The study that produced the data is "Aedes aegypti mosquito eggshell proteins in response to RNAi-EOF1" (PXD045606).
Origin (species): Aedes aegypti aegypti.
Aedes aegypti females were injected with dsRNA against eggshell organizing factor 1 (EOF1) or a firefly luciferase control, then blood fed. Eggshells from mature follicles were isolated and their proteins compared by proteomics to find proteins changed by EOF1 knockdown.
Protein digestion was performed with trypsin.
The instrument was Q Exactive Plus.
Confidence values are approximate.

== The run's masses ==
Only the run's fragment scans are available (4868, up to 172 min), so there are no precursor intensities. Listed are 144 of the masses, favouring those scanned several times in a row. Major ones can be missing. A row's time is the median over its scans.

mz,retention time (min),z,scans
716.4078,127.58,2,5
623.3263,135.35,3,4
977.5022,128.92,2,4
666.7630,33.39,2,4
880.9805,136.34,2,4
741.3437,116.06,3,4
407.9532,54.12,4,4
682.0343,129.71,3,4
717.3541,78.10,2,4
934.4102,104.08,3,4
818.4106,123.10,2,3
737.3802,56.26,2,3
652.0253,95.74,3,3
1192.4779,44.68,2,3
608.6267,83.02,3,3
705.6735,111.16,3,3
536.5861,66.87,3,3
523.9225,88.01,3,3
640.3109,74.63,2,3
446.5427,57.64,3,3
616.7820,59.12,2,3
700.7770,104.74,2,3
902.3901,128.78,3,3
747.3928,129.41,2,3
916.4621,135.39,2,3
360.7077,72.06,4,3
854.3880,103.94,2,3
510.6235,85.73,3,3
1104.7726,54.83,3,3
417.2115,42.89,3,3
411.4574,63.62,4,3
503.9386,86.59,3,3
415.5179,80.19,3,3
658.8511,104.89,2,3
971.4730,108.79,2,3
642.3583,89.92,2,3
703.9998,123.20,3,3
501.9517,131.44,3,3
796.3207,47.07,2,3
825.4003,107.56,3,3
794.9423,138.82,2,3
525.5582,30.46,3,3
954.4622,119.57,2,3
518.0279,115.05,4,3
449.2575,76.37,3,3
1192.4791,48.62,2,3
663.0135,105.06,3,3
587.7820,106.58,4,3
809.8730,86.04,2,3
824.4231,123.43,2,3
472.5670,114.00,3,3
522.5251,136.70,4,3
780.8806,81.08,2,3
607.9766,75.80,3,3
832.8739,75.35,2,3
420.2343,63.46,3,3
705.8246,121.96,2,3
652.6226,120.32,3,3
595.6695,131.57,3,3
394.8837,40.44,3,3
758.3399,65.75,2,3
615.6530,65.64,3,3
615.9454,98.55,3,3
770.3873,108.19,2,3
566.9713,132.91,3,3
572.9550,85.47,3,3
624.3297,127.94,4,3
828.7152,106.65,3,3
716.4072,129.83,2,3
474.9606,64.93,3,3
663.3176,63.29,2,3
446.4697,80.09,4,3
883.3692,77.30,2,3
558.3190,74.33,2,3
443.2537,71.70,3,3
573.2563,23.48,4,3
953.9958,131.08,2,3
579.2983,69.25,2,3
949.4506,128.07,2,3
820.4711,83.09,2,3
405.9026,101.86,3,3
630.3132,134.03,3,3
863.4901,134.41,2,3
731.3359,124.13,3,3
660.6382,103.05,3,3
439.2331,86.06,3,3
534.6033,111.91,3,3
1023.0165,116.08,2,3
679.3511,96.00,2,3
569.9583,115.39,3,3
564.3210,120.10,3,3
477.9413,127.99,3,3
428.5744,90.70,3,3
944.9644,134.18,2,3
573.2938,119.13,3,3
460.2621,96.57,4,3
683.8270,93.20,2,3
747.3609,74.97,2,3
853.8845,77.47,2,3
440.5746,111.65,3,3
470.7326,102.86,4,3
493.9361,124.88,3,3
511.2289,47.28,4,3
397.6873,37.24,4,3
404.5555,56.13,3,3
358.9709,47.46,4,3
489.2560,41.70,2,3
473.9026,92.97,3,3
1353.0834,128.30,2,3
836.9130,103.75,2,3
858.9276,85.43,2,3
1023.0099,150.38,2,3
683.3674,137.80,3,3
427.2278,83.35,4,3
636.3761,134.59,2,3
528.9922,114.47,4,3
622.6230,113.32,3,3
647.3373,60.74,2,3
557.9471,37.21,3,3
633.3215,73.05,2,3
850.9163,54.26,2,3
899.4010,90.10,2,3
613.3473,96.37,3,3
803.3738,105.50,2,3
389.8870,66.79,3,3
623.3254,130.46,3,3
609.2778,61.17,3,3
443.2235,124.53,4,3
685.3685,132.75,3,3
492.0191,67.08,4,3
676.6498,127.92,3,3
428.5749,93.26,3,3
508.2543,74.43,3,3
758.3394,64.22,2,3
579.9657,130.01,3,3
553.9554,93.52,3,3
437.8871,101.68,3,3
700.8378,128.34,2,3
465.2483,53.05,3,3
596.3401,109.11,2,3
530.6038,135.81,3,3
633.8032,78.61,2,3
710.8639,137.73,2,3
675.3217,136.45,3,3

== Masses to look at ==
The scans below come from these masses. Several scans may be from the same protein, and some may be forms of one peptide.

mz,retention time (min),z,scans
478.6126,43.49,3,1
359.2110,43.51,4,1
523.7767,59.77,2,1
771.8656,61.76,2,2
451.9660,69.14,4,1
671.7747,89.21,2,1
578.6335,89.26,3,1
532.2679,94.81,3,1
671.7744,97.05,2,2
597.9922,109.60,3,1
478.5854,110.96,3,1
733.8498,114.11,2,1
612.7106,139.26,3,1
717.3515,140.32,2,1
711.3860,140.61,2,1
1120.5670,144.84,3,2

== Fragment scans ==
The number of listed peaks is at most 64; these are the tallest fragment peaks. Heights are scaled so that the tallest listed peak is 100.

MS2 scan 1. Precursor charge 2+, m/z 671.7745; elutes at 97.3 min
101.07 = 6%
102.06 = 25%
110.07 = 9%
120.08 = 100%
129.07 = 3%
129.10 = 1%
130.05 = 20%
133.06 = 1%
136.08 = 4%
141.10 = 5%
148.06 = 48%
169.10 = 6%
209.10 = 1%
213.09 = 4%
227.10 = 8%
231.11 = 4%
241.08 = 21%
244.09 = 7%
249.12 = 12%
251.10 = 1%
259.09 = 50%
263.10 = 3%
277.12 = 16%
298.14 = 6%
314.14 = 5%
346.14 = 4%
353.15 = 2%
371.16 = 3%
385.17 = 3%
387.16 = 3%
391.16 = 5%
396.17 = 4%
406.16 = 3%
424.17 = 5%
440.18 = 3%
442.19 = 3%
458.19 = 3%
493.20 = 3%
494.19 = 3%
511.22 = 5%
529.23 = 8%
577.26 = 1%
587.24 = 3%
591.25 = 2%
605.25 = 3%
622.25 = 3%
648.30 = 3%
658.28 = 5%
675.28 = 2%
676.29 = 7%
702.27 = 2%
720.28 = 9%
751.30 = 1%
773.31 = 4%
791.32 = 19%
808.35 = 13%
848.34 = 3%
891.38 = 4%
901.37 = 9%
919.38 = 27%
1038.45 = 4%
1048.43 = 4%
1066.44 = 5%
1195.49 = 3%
Suggested sequence: APESGSFDQFEE (almost certain)
From: Uncharacterized protein (5568248, A0A6I8U088)
Annotation:
148.06  y1
424.17  y3
901.37  y7
169.10  b2
298.14  b3
385.17  b4
442.19  b5
529.23  b6
676.29  b7
791.32  b8
919.38  b9
1066.44  b10
1195.49  b11
130.05  y1-H2O
259.09  y2-H2O
406.16  y3-H2O
511.22  b6-H2O
658.28  b7-H2O
773.31  b8-H2O
1048.43  b10-H2O
141.10  a2
648.30  a7
891.38  a9
1038.45  a10
227.10  internal PE
244.09  internal DQ
263.10  internal FD
314.14  internal PES
371.16  internal PESG
391.16  internal FDQ
458.19  internal PESGS
101.07  Imm-Q
102.06  Imm-E
120.08  Imm-F

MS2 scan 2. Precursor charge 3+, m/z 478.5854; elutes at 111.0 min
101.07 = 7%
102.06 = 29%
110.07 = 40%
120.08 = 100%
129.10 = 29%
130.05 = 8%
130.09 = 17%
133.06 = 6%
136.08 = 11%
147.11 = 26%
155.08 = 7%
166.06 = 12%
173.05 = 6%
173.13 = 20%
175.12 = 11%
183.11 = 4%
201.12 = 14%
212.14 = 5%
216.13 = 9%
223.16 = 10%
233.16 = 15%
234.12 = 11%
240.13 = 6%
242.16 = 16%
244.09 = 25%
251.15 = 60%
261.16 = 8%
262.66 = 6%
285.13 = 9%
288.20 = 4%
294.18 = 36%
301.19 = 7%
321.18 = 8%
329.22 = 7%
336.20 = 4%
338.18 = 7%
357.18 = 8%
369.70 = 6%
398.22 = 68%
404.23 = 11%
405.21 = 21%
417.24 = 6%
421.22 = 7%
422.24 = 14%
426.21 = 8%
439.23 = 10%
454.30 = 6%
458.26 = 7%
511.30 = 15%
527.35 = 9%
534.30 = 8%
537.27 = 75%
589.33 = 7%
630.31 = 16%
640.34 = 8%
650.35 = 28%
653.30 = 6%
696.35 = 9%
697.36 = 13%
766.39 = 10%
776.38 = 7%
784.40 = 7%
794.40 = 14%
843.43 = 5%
Suggested sequence: LHFLEGSLDQFK (almost certain)
From: Membrane glycoprotein LIG-1 (Q1HR01)
Annotation:
147.11  y1
294.18  y2
422.24  y3
537.27  y4
650.35  y5
794.40  y7
251.15  b2
398.22  b3
511.30  b4
640.34  b5
697.36  b6
784.40  b7
129.10  y1-H2O
130.09  y1-NH3
404.23  y3-H2O
405.21  y3-NH3
766.39  b7-H2O
223.16  a2
173.13  internal SL-CO
183.11  internal SL-H2O
201.12  internal SL
233.16  internal FL-CO
244.09  internal DQ
261.16  internal FL
285.13  internal HF
357.18  internal LDQ
101.07  Imm-Q
102.06  Imm-E
110.07  Imm-H
120.08  Imm-F

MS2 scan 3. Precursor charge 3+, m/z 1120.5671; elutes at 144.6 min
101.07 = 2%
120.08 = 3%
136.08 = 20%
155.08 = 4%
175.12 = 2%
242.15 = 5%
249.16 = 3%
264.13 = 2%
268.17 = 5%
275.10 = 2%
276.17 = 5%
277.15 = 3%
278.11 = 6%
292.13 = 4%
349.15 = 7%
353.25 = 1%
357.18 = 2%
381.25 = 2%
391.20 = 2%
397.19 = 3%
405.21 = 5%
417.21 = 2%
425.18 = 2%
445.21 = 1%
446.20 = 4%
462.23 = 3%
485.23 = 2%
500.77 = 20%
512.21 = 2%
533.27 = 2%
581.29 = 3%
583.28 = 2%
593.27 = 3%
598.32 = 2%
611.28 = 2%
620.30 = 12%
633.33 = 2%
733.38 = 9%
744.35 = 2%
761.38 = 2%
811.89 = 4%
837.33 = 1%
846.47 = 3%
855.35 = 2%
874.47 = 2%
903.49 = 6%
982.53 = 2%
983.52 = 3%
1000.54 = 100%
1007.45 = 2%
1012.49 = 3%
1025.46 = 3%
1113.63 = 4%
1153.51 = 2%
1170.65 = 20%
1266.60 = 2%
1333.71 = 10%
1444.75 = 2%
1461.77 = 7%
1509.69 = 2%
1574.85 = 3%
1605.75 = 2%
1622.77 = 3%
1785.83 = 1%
Suggested sequence: GGYFSVDEGIQLENLYIQYGIPGLLSQETR (almost certain)
From: AAEL014876-PA (AaeL_AAEL014876, Q16F71)
Annotation:
175.12  y1
276.17  y2
405.21  y3
533.27  y4
620.30  y5
733.38  y6
846.47  y7
903.49  y8
1000.54  y9
500.77  y9++
1113.63  y10
1170.65  y11
1333.71  y12
1461.77  y13
1574.85  y14
278.11  b3
425.18  b4
512.21  b5
611.28  b6
855.35  b8
1025.46  b10
1153.51  b11
1266.60  b12
1509.69  b14
1622.77  b15
1785.83  b16
982.53  y9-H2O
983.52  y9-NH3
1444.75  y13-NH3
593.27  b6-H2O
1007.45  b10-H2O
1605.75  b15-NH3
397.19  a4
155.08  internal PG
242.15  internal IQ
249.16  internal LY-CO
264.13  internal QY-CO
268.17  internal GIP
277.15  internal LY
292.13  internal QY
349.15  internal QYG
357.18  internal LEN
381.25  internal IPGL
391.20  internal NLY
462.23  internal IQYG
485.23  internal QLEN
101.07  Imm-Q
120.08  Imm-F
136.08  Imm-Y

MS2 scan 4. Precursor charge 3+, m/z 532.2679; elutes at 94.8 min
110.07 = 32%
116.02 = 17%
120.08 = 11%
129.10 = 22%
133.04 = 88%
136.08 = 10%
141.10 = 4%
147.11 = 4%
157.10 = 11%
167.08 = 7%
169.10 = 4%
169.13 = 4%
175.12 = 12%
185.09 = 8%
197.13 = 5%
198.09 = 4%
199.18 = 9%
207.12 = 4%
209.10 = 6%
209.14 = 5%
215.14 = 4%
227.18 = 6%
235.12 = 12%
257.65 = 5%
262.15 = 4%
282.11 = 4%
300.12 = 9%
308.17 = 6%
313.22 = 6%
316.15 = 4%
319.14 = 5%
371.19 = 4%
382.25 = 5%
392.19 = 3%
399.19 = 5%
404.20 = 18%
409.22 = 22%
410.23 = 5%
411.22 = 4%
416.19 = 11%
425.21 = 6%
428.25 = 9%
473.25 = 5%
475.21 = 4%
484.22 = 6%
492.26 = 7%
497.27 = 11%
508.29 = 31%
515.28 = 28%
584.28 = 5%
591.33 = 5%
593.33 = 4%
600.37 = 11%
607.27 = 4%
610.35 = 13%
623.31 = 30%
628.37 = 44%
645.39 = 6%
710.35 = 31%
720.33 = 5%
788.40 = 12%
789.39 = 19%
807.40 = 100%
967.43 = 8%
Suggested sequence: KALDSIC(cam)PSDVFSR (almost certain)
From: AAEL014876-PA (AaeL_AAEL014876, Q16F71)
Annotation:
175.12  y1
262.15  y2
409.22  y3
508.29  y4
623.31  y5
710.35  y6
807.40  y7
404.20  y7++
967.43  y8
484.22  y8++
584.28  y10++
313.22  b3
428.25  b4
515.28  b5
628.37  b6
788.40  b7
392.19  y3-NH3
789.39  y7-H2O
475.21  y8-H2O++
410.23  b4-H2O
411.22  b4-NH3
497.27  b5-H2O
610.35  b6-H2O
600.37  a6
157.10  internal PS-CO
167.08  internal PS-H2O
185.09  internal PS
282.11  internal PSD-H2O
300.12  internal PSD
316.15  internal LDS
399.19  internal PSDV
120.08  Imm-F
133.04  Imm-C(cam)

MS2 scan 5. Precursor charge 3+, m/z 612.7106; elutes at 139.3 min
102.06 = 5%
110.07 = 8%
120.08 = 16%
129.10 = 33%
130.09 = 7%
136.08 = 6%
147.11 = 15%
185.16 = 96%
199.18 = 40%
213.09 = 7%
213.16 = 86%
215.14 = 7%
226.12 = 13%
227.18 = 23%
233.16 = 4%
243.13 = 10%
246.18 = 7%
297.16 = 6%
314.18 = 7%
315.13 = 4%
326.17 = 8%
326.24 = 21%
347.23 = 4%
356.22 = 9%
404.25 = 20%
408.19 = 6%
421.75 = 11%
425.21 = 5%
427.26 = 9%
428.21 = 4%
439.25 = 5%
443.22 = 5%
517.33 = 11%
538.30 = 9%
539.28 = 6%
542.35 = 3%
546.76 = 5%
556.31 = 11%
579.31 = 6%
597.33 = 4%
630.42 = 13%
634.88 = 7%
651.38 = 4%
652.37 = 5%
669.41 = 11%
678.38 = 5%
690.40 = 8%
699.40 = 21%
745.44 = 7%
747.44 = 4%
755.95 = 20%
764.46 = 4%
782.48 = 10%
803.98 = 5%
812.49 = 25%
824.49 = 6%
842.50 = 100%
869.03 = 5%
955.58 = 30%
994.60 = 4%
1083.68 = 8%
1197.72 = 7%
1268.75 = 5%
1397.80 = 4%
Suggested sequence: VLLIEANKLPDIIGTVK (almost certain)
From: AAEL017223-PA (AaeL_AAEL017223, J9E9B6)
Annotation:
147.11  y1
246.18  y2
347.23  y3
404.25  y4
517.33  y5
630.42  y6
745.44  y7
842.50  y8
421.75  y8++
955.58  y9
1083.68  y10
542.35  y10++
1197.72  y11
1268.75  y12
634.88  y12++
1397.80  y13
699.40  y13++
755.95  y14++
812.49  y15++
869.03  y16++
213.16  b2
326.24  b3
129.10  y1-H2O
130.09  y1-NH3
824.49  y8-H2O
690.40  y13-H2O++
747.44  y14-NH3++
803.98  y15-NH3++
185.16  a2
199.18  internal LL-CO
213.09  internal PD
215.14  internal IE-CO
227.18  internal LL
243.13  internal IE
315.13  internal EAN
326.17  internal LPD
356.22  internal LIE
428.21  internal IEAN
439.25  internal LPDI
597.33  internal PDIIGT
102.06  Imm-E

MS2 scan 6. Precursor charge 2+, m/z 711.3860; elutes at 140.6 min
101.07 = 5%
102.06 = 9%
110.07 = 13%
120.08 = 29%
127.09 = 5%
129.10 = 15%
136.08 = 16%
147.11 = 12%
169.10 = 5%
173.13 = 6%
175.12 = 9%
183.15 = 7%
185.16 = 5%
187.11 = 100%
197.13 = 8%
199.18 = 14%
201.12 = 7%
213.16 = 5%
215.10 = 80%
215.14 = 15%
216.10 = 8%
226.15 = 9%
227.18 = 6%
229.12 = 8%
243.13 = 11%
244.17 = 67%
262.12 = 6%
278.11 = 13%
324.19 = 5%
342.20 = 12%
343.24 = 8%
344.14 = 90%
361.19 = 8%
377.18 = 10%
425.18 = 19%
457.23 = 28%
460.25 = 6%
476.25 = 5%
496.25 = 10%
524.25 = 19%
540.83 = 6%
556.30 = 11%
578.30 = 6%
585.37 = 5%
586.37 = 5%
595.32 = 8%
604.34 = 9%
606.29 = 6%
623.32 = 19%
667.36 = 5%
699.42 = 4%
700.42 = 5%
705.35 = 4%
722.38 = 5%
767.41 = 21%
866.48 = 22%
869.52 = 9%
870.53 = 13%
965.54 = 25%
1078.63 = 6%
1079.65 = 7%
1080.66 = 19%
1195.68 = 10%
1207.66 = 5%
Suggested sequence: DVEIVVYNFVPK (almost certain)
From: Uncharacterized protein (5575951, A0A6I8T3D5)
Annotation:
147.11  y1
244.17  y2
343.24  y3
604.34  y5
767.41  y6
866.48  y7
965.54  y8
1078.63  y9
1207.66  y10
215.10  b2
344.14  b3
457.23  b4
556.30  b5
129.10  y1-H2O
226.15  y2-H2O
187.11  a2
185.16  internal IV-CO
197.13  internal VP
201.12  internal VE-CO
213.16  internal IV
215.14  internal EI-CO
229.12  internal VE
243.13  internal EI
262.12  internal NF
278.11  internal YN
361.19  internal NFV
377.18  internal VYN
425.18  internal YNF
476.25  internal VVYN
524.25  internal VYNF
102.06  Imm-E
120.08  Imm-F
136.08  Imm-Y
Likely also present: IIDPLGLNPLISR, 2+, precursor 710.93. Ions: y1 175.12, b2 227.18, b3 342.20, y5 585.37, y6 699.42, y8 869.52, y10 1079.65

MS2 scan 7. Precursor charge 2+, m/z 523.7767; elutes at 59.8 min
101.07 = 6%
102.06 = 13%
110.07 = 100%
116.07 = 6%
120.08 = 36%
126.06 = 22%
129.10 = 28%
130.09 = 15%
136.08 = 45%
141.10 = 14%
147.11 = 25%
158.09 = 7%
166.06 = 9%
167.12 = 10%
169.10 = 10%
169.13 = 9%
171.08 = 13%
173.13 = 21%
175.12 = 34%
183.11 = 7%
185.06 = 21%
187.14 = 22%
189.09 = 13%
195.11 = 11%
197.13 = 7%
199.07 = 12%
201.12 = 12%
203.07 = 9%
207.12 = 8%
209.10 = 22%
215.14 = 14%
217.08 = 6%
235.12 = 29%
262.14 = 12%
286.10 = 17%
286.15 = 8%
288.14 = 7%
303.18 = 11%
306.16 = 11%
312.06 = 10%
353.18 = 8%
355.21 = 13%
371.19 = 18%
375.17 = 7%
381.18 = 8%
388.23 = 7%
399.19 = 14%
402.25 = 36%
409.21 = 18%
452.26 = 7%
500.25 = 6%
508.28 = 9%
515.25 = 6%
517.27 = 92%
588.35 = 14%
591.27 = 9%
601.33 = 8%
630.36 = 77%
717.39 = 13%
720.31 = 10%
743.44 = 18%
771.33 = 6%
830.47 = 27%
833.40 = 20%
Suggested sequence: ESSLIDVQR (almost certain)
From: Membrane glycoprotein LIG-1 (Q1HR01)
Annotation:
175.12  y1
303.18  y2
402.25  y3
517.27  y4
630.36  y5
743.44  y6
830.47  y7
217.08  b2
158.09  y1-NH3
286.15  y2-NH3
500.25  y4-NH3
199.07  b2-H2O
286.10  b3-H2O
399.19  b4-H2O
102.06  a1
189.09  a2
101.07  Imm-Q

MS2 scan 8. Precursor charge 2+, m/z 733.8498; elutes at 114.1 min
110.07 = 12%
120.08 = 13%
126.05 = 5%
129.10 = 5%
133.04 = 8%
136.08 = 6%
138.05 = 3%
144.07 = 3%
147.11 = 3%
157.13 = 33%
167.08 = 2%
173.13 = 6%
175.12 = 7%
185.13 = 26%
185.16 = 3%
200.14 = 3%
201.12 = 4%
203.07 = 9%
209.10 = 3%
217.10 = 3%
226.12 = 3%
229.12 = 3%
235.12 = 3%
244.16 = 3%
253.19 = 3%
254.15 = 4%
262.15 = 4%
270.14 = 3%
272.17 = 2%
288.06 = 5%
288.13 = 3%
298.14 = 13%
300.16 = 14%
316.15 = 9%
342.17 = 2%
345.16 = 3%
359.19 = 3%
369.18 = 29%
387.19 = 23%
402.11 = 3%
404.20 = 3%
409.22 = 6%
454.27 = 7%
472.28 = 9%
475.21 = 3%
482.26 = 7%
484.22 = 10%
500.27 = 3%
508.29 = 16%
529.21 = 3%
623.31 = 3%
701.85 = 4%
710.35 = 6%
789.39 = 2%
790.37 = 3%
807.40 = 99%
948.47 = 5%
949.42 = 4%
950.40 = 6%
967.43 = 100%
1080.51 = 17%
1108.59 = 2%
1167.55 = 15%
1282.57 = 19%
Relative to scan 4, the neutral mass is about 128.10 Da lighter. Shared peaks include that scan's y3, y4, y5, y6, y7, y7++, y8 and y8++. Moved by the same mass: that scan's b3 to 185.13 (b2 here), b4 to 300.16 (b3 here), b5 to 387.19 (b4 here), b6 to 500.27 (b5 here).
Suggested sequence: ALDSIC(cam)PSDVFSR (almost certain)
From: AAEL014876-PA (AaeL_AAEL014876, Q16F71)
Annotation:
175.12  y1
262.15  y2
409.22  y3
508.29  y4
623.31  y5
710.35  y6
807.40  y7
404.20  y7++
967.43  y8
484.22  y8++
1080.51  y9
1167.55  y10
1282.57  y11
185.13  b2
300.16  b3
387.19  b4
500.27  b5
789.39  y7-H2O
790.37  y7-NH3
949.42  y8-H2O
950.40  y8-NH3
369.18  b4-H2O
482.26  b5-H2O
157.13  a2
359.19  a4
472.28  a5
173.13  internal SI-CO
201.12  internal SI
203.07  internal DS
229.12  internal LD
298.14  internal LDS-H2O
316.15  internal LDS
120.08  Imm-F
133.04  Imm-C(cam)

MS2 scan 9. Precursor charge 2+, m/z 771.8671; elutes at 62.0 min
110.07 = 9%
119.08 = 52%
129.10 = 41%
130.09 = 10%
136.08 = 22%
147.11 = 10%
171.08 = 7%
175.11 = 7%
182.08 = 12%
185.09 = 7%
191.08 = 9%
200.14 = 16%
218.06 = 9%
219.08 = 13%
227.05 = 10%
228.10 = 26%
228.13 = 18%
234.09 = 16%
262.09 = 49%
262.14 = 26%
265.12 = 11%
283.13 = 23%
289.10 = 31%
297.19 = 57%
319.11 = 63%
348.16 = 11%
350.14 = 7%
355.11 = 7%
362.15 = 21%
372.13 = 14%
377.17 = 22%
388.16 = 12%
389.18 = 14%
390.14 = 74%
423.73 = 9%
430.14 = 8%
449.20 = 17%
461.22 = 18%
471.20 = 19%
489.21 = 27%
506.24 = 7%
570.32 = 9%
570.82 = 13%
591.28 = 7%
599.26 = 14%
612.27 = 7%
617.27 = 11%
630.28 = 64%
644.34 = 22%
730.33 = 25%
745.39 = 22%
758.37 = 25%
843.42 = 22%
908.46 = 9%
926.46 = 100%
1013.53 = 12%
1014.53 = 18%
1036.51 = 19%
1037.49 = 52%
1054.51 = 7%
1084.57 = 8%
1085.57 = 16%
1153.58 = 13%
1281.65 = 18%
Suggested sequence: TC(cam)GAVQPAKPSYTY (almost certain)
From: AAEL014876-PA (AaeL_AAEL014876, Q16F71)
Annotation:
182.08  y1
283.13  y2
630.28  y5
758.37  y6
926.46  y8
1054.51  y9
1153.58  y10
1281.65  y12
262.09  b2
319.11  b3
390.14  b4
489.21  b5
617.27  b6
265.12  y2-H2O
612.27  y5-H2O
908.46  y8-H2O
1036.51  y9-H2O
1037.49  y9-NH3
372.13  b4-H2O
471.20  b5-H2O
599.26  b6-H2O
234.09  a2
362.15  a4
461.22  a5
185.09  internal PS
200.14  internal AK
218.06  internal C(cam)G
228.13  internal VQ
289.10  internal C(cam)GA
297.19  internal PAK
348.16  internal PSY
388.16  internal C(cam)GAV
449.20  internal PSYT
644.34  internal PAKPSY
136.08  Imm-Y

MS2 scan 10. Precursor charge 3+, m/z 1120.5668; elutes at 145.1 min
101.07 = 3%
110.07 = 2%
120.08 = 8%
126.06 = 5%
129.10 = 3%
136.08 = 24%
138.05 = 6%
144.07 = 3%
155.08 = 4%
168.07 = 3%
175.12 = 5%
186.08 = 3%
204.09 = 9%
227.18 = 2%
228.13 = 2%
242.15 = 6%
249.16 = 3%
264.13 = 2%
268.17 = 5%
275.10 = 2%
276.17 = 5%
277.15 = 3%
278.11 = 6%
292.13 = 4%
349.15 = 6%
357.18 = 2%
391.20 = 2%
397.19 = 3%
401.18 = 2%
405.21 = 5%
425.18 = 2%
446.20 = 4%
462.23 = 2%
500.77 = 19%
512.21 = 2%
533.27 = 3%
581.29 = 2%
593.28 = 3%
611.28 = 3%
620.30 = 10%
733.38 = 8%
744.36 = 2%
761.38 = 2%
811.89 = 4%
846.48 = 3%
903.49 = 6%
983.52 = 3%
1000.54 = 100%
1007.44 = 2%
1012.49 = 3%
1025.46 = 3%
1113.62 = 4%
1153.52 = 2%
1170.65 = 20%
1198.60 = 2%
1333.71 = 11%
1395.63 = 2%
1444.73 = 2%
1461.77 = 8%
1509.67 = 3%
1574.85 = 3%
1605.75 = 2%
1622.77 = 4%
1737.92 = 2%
The same precursor as scan 3. The peaks in common include scan 3's y8, y9, y9++, y10, y11, y12, y13 and y14.
Suggested sequence: GGYFSVDEGIQLENLYIQYGIPGLLSQETR (almost certain)
From: AAEL014876-PA (AaeL_AAEL014876, Q16F71)
Annotation:
175.12  y1
276.17  y2
405.21  y3
533.27  y4
620.30  y5
733.38  y6
903.49  y8
1000.54  y9
500.77  y9++
1113.62  y10
1170.65  y11
1333.71  y12
1461.77  y13
1574.85  y14
1737.92  y15
278.11  b3
425.18  b4
512.21  b5
611.28  b6
1025.46  b10
1153.52  b11
1395.63  b13
1509.67  b14
1622.77  b15
1444.73  y13-NH3
593.28  b6-H2O
1007.44  b10-H2O
1605.75  b15-NH3
397.19  a4
155.08  internal PG
227.18  internal LL
228.13  internal NL
242.15  internal IQ
249.16  internal LY-CO
264.13  internal QY-CO
268.17  internal GIP
277.15  internal LY
292.13  internal QY
349.15  internal QYG
357.18  internal LEN
391.20  internal NLY
462.23  internal IQYG
101.07  Imm-Q
120.08  Imm-F
136.08  Imm-Y

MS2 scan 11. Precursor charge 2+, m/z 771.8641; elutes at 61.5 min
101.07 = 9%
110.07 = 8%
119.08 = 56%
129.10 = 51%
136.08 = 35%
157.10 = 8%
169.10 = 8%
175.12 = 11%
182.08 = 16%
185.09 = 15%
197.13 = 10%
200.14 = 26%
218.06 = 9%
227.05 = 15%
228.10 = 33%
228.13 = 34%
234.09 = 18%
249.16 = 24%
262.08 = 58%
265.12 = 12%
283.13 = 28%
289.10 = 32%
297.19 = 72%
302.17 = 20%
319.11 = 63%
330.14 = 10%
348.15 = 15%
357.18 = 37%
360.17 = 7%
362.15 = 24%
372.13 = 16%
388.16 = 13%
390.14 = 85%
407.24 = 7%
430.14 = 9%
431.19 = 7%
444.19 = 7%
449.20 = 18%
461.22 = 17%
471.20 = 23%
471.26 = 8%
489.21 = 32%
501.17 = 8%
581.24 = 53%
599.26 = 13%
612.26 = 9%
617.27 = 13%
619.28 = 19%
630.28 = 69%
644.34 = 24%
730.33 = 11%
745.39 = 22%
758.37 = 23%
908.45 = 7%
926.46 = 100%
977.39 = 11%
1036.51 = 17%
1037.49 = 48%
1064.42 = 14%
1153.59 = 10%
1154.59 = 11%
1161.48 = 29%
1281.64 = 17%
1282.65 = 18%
The same precursor as scan 9. Shared peaks include scan 9's b6, y1, y2, y5, y6, y8, y10 and y12.
Suggested sequence: TC(cam)GAVQPAKPSYTY (almost certain)
From: AAEL014876-PA (AaeL_AAEL014876, Q16F71)
Annotation:
182.08  y1
283.13  y2
630.28  y5
758.37  y6
926.46  y8
1153.59  y10
1281.64  y12
262.08  b2
319.11  b3
390.14  b4
489.21  b5
617.27  b6
265.12  y2-H2O
612.26  y5-H2O
908.45  y8-H2O
1036.51  y9-H2O
1037.49  y9-NH3
372.13  b4-H2O
471.20  b5-H2O
599.26  b6-H2O
234.09  a2
362.15  a4
461.22  a5
157.10  internal PS-CO
169.10  internal PA
185.09  internal PS
200.14  internal AK
218.06  internal C(cam)G
228.13  internal VQ
289.10  internal C(cam)GA
297.19  internal PAK
330.14  internal PSY-H2O
348.15  internal PSY
388.16  internal C(cam)GAV
449.20  internal PSYT
644.34  internal PAKPSY
101.07  Imm-Q
136.08  Imm-Y
1154.59  y10 iso1
1282.65  y12 iso1

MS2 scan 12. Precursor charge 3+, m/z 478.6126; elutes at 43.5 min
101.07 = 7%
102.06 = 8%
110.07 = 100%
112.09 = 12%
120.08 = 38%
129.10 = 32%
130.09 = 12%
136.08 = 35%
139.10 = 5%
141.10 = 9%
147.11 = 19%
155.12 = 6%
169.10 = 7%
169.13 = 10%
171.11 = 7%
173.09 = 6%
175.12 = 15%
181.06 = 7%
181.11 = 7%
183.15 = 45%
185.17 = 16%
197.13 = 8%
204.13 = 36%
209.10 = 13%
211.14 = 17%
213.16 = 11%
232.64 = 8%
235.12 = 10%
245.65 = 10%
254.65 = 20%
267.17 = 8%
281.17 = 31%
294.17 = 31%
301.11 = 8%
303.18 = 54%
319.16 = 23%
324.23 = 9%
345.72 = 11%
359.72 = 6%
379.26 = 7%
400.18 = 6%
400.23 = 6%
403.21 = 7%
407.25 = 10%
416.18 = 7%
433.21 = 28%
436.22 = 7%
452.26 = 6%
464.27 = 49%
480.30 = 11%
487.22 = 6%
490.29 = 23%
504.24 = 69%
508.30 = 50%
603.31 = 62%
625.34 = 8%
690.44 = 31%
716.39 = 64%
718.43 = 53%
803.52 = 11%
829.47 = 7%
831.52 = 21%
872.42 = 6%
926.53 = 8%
Suggested sequence: RHITPILVANDGK (almost certain)
From: AAEL008799-PA (AaeL_AAEL008799, A0A1S4FKG3)
Annotation:
147.11  y1
204.13  y2
319.16  y3
433.21  y4
504.24  y5
603.31  y6
716.39  y7
829.47  y8
926.53  y9
294.17  b2
407.25  b3
508.30  b4
254.65  b4++
303.18  b5++
718.43  b6
359.72  b6++
831.52  b7
129.10  y1-H2O
130.09  y1-NH3
416.18  y4-NH3
487.22  y5-NH3
490.29  b4-H2O
245.65  b4-H2O++
379.26  a3
480.30  a4
690.44  a6
803.52  a7
171.11  internal VA
183.15  internal PI-CO
185.17  internal LV-CO
211.14  internal PI
213.16  internal LV
301.11  internal AND
324.23  internal PIL
400.18  internal VAND
110.07  Imm-H
112.09  Imm-R-NH3

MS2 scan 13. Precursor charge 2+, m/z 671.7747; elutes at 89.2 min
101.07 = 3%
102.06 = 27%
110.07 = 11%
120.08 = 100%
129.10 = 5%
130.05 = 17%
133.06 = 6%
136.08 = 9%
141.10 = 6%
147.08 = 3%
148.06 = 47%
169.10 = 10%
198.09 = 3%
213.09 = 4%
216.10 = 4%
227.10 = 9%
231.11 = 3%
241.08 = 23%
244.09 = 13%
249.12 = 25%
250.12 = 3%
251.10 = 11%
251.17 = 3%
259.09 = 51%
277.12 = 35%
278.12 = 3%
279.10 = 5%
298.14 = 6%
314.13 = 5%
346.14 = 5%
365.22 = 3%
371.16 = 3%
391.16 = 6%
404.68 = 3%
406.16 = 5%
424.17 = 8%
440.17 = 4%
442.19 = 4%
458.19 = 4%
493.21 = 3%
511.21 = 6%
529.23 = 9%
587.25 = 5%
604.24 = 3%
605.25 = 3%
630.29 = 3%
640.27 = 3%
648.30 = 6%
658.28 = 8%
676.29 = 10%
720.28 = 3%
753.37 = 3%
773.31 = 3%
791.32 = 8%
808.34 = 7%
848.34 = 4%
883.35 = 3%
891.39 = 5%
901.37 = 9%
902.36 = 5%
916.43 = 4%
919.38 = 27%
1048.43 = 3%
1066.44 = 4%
The same precursor as scan 1, but 8 min earlier. The peaks in common include that scan's b5, b6, b7, b8, b9, b10, y1 and y3.
Suggested sequence: APESGSFDQFEE (almost certain)
From: Uncharacterized protein (5568248, A0A6I8U088)
Annotation:
148.06  y1
424.17  y3
169.10  b2
298.14  b3
442.19  b5
529.23  b6
676.29  b7
791.32  b8
919.38  b9
1066.44  b10
130.05  y1-H2O
259.09  y2-H2O
406.16  y3-H2O
883.35  y7-H2O
511.21  b6-H2O
658.28  b7-H2O
773.31  b8-H2O
902.36  b9-NH3
1048.43  b10-H2O
141.10  a2
648.30  a7
891.39  a9
216.10  internal DQ-CO
227.10  internal PE
244.09  internal DQ
249.12  internal FE-CO
277.12  internal FE
314.13  internal PES
371.16  internal PESG
391.16  internal FDQ
458.19  internal PESGS
605.25  internal PESGSF
101.07  Imm-Q
102.06  Imm-E
120.08  Imm-F

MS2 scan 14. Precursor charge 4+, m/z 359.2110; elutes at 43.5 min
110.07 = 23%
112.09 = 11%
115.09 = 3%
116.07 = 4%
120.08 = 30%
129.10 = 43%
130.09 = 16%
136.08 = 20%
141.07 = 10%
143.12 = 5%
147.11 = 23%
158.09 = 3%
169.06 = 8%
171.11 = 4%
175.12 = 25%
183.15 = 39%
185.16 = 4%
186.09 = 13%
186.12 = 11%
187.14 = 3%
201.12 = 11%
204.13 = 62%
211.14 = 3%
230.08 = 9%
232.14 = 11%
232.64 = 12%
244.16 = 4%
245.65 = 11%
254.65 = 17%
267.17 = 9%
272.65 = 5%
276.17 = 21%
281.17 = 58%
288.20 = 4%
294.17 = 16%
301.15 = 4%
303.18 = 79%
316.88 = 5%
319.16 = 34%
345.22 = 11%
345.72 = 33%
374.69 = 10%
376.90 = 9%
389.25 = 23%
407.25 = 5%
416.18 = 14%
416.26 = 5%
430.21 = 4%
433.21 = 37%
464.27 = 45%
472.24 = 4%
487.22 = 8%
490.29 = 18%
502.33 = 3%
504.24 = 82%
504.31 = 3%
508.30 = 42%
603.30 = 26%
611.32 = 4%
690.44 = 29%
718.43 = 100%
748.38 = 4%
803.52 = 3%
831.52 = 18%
The same neutral mass as scan 12, at another charge and at about the same time. The peaks in common include scan 12's b6, b7, y1, y2, y3, y4, y5 and y6.
Suggested sequence: RHITPILVANDGK (almost certain)
From: AAEL008799-PA (AaeL_AAEL008799, A0A1S4FKG3)
Annotation:
147.11  y1
204.13  y2
319.16  y3
433.21  y4
504.24  y5
603.30  y6
294.17  b2
407.25  b3
508.30  b4
254.65  b4++
303.18  b5++
718.43  b6
831.52  b7
416.26  b7++
129.10  y1-H2O
130.09  y1-NH3
186.12  y2-H2O
301.15  y3-H2O
416.18  y4-NH3
487.22  y5-NH3
490.29  b4-H2O
245.65  b4-H2O++
690.44  a6
143.12  internal VA-CO
158.09  internal AN-CO
171.11  internal VA
183.15  internal PI-CO
186.09  internal AN
211.14  internal PI
230.08  internal ND
110.07  Imm-H
112.09  Imm-R-NH3

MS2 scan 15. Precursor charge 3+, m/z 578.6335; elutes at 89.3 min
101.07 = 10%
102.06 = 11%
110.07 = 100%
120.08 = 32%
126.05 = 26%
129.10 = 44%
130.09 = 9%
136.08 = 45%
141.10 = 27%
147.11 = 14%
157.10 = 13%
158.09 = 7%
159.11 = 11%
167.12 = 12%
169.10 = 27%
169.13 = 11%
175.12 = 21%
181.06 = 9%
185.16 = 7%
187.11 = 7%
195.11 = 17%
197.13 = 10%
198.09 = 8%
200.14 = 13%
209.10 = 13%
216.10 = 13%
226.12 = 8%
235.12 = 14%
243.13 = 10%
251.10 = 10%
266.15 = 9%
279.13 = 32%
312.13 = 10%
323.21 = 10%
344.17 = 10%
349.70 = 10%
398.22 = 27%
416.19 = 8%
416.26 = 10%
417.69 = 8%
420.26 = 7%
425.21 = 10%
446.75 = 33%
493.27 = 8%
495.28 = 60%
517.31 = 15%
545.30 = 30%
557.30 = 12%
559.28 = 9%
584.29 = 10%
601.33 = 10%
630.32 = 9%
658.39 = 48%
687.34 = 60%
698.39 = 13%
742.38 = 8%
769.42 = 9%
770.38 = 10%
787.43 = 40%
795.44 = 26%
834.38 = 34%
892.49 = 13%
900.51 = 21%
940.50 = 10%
Suggested sequence: RLDSSAGM(ox)LEIEQLR (almost certain)
From: Membrane glycoprotein LIG-1 (Q1HR01)
Annotation:
175.12  y1
416.26  y3
545.30  y4
658.39  y5
787.43  y6
900.51  y7
559.28  b5
630.32  b6
687.34  b7
344.17  b7++
834.38  b8
417.69  b8++
158.09  y1-NH3
769.42  y6-H2O
770.38  b8-CH4SO
557.30  prec-CH4SO+++
198.09  internal SAG-H2O
216.10  internal SAG
101.07  Imm-Q
102.06  Imm-E

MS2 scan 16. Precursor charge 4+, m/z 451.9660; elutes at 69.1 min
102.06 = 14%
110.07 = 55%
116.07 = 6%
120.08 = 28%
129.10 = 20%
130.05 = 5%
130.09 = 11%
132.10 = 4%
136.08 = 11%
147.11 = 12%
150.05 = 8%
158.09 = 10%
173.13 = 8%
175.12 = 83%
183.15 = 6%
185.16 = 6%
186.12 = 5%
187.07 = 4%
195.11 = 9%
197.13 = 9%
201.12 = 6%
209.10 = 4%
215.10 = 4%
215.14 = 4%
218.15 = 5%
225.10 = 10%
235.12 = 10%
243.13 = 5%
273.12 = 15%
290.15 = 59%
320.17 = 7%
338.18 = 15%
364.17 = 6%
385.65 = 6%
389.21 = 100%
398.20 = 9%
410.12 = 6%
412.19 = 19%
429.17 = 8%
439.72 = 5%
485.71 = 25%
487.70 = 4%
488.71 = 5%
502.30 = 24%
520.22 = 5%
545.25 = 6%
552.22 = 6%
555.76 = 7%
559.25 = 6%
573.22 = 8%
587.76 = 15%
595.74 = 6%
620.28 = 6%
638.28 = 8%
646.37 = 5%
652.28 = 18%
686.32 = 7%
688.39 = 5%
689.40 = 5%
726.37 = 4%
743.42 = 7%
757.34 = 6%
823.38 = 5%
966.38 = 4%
Suggested sequence: ISHFSNHM(ox)FGEIVDR (almost certain)
From: AAEL008799-PA (AaeL_AAEL008799, A0A1S4FKG3)
Annotation:
175.12  y1
290.15  y2
389.21  y3
195.11  y3++
502.30  y4
201.12  b2
338.18  b3
823.38  b7
412.19  b7++
485.71  b8++
559.25  b9++
587.76  b10++
652.28  b11++
158.09  y1-NH3
273.12  y2-NH3
320.17  b3-H2O
173.13  a2
187.07  internal GE
215.10  internal VD
215.14  internal EI-CO
225.10  internal SH
243.13  internal EI
102.06  Imm-E
110.07  Imm-H
120.08  Imm-F

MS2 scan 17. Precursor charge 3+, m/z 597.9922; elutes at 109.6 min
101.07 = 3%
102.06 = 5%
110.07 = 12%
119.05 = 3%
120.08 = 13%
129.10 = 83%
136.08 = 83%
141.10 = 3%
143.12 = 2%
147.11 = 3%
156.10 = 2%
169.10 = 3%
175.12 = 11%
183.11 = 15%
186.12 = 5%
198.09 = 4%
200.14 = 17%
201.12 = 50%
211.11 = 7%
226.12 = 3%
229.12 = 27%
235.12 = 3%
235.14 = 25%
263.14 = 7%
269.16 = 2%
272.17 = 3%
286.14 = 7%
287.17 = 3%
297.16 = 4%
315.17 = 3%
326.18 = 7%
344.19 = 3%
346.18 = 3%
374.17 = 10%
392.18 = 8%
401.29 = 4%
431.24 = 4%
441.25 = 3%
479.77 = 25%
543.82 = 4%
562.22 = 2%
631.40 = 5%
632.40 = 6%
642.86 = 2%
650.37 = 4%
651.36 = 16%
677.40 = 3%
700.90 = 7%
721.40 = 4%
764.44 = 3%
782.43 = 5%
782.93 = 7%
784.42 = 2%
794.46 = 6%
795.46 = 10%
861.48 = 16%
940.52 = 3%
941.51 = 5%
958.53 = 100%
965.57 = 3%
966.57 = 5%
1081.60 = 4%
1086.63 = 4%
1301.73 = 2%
Suggested sequence: EVYVGSAKPPSFELIR (almost certain)
From: AAEL008799-PA (AaeL_AAEL008799, A0A1S4FKG3)
Annotation:
175.12  y1
401.29  y3
677.40  y5
861.48  y7
431.24  y7++
958.53  y8
479.77  y8++
1086.63  y9
543.82  y9++
1301.73  y12
651.36  y12++
700.90  y13++
782.43  y14++
229.12  b2
392.18  b3
940.52  y8-H2O
941.51  y8-NH3
211.11  b2-H2O
374.17  b3-H2O
102.06  a1
201.12  a2
200.14  internal AK
235.14  internal VY-CO
263.14  internal VY
269.16  internal SAK-H2O
287.17  internal SAK
315.17  internal VGSA
344.19  internal GSAK
120.08  Imm-F
136.08  Imm-Y
782.93  y14++ iso1

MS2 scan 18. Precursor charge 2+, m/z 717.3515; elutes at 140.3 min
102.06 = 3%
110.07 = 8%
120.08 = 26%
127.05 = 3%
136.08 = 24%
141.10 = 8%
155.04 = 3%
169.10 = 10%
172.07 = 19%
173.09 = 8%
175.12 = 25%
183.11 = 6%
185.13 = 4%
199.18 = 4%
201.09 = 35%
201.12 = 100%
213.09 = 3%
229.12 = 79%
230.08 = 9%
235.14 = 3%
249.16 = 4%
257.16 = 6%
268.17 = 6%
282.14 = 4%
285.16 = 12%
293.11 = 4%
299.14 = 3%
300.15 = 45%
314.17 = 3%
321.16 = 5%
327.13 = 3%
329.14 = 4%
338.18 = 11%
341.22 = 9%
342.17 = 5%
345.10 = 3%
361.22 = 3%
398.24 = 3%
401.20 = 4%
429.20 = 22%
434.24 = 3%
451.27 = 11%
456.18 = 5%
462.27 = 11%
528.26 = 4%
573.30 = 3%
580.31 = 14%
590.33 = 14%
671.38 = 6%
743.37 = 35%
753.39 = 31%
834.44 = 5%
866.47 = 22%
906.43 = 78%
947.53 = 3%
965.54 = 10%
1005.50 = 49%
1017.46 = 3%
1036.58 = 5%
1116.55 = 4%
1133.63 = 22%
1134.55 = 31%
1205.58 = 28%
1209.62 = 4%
Suggested sequence: DLAEVYYEIYR (almost certain)
From: AAEL008799-PA (AaeL_AAEL008799, A0A1S4FKG3)
Annotation:
175.12  y1
338.18  y2
451.27  y3
580.31  y4
743.37  y5
906.43  y6
1005.50  y7
1134.55  y8
1205.58  y9
229.12  b2
300.15  b3
429.20  b4
528.26  b5
321.16  y2-NH3
434.24  y3-NH3
282.14  b3-H2O
201.12  a2
401.20  a4
173.09  internal AE-CO
185.13  internal LA
201.09  internal AE
293.11  internal YE
299.14  internal YY-CO
314.17  internal LAE
327.13  internal YY
102.06  Imm-E
136.08  Imm-Y

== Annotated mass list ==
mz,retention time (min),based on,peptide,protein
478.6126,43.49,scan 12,RHITPILVANDGK,AAEL008799-PA (A0A1S4FKG3)
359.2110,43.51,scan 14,RHITPILVANDGK,AAEL008799-PA (A0A1S4FKG3)
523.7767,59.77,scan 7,ESSLIDVQR,Membrane glycoprotein LIG-1 (Q1HR01)
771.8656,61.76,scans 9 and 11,TC(cam)GAVQPAKPSYTY,AAEL014876-PA (Q16F71)
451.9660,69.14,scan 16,ISHFSNHM(ox)FGEIVDR,AAEL008799-PA (A0A1S4FKG3)
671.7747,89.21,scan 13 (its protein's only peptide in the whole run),APESGSFDQFEE,Uncharacterized protein (A0A6I8U088) (rests on one peptide)
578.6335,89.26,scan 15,RLDSSAGM(ox)LEIEQLR,Membrane glycoprotein LIG-1 (Q1HR01)
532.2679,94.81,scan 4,KALDSIC(cam)PSDVFSR,AAEL014876-PA (Q16F71)
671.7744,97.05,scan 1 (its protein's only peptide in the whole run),APESGSFDQFEE,Uncharacterized protein (A0A6I8U088) (rests on one peptide)
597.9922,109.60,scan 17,EVYVGSAKPPSFELIR,AAEL008799-PA (A0A1S4FKG3)
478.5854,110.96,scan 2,LHFLEGSLDQFK,Membrane glycoprotein LIG-1 (Q1HR01)
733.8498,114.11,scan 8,ALDSIC(cam)PSDVFSR,AAEL014876-PA (Q16F71)
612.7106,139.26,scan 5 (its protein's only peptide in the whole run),VLLIEANKLPDIIGTVK,AAEL017223-PA (J9E9B6) (rests on one peptide)
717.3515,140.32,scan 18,DLAEVYYEIYR,AAEL008799-PA (A0A1S4FKG3)
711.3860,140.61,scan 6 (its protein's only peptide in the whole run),DVEIVVYNFVPK,Uncharacterized protein (A0A6I8T3D5) (rests on one peptide)
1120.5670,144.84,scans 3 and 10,GGYFSVDEGIQLENLYIQYGIPGLLSQETR,AAEL014876-PA (Q16F71)

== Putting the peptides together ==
- Scans 2, 7 and 15: 3 peptides of Membrane glycoprotein LIG-1 (Q1HR01). These scans cover residues 224-235, 272-280 and 355-369 of its 508 residues.
- Scans 3, 4, 8, 9, 10 and 11: 4 peptides of AAEL014876-PA (AaeL_AAEL014876, Q16F71). These scans cover residues 123-136, 208-237 and 286-299 of its 299 residues.
- Scans 12, 14, 16, 17 and 18: 4 peptides of AAEL008799-PA (AaeL_AAEL008799, A0A1S4FKG3). These scans cover residues 225-253, 261-271 and 316-330 of its 365 residues.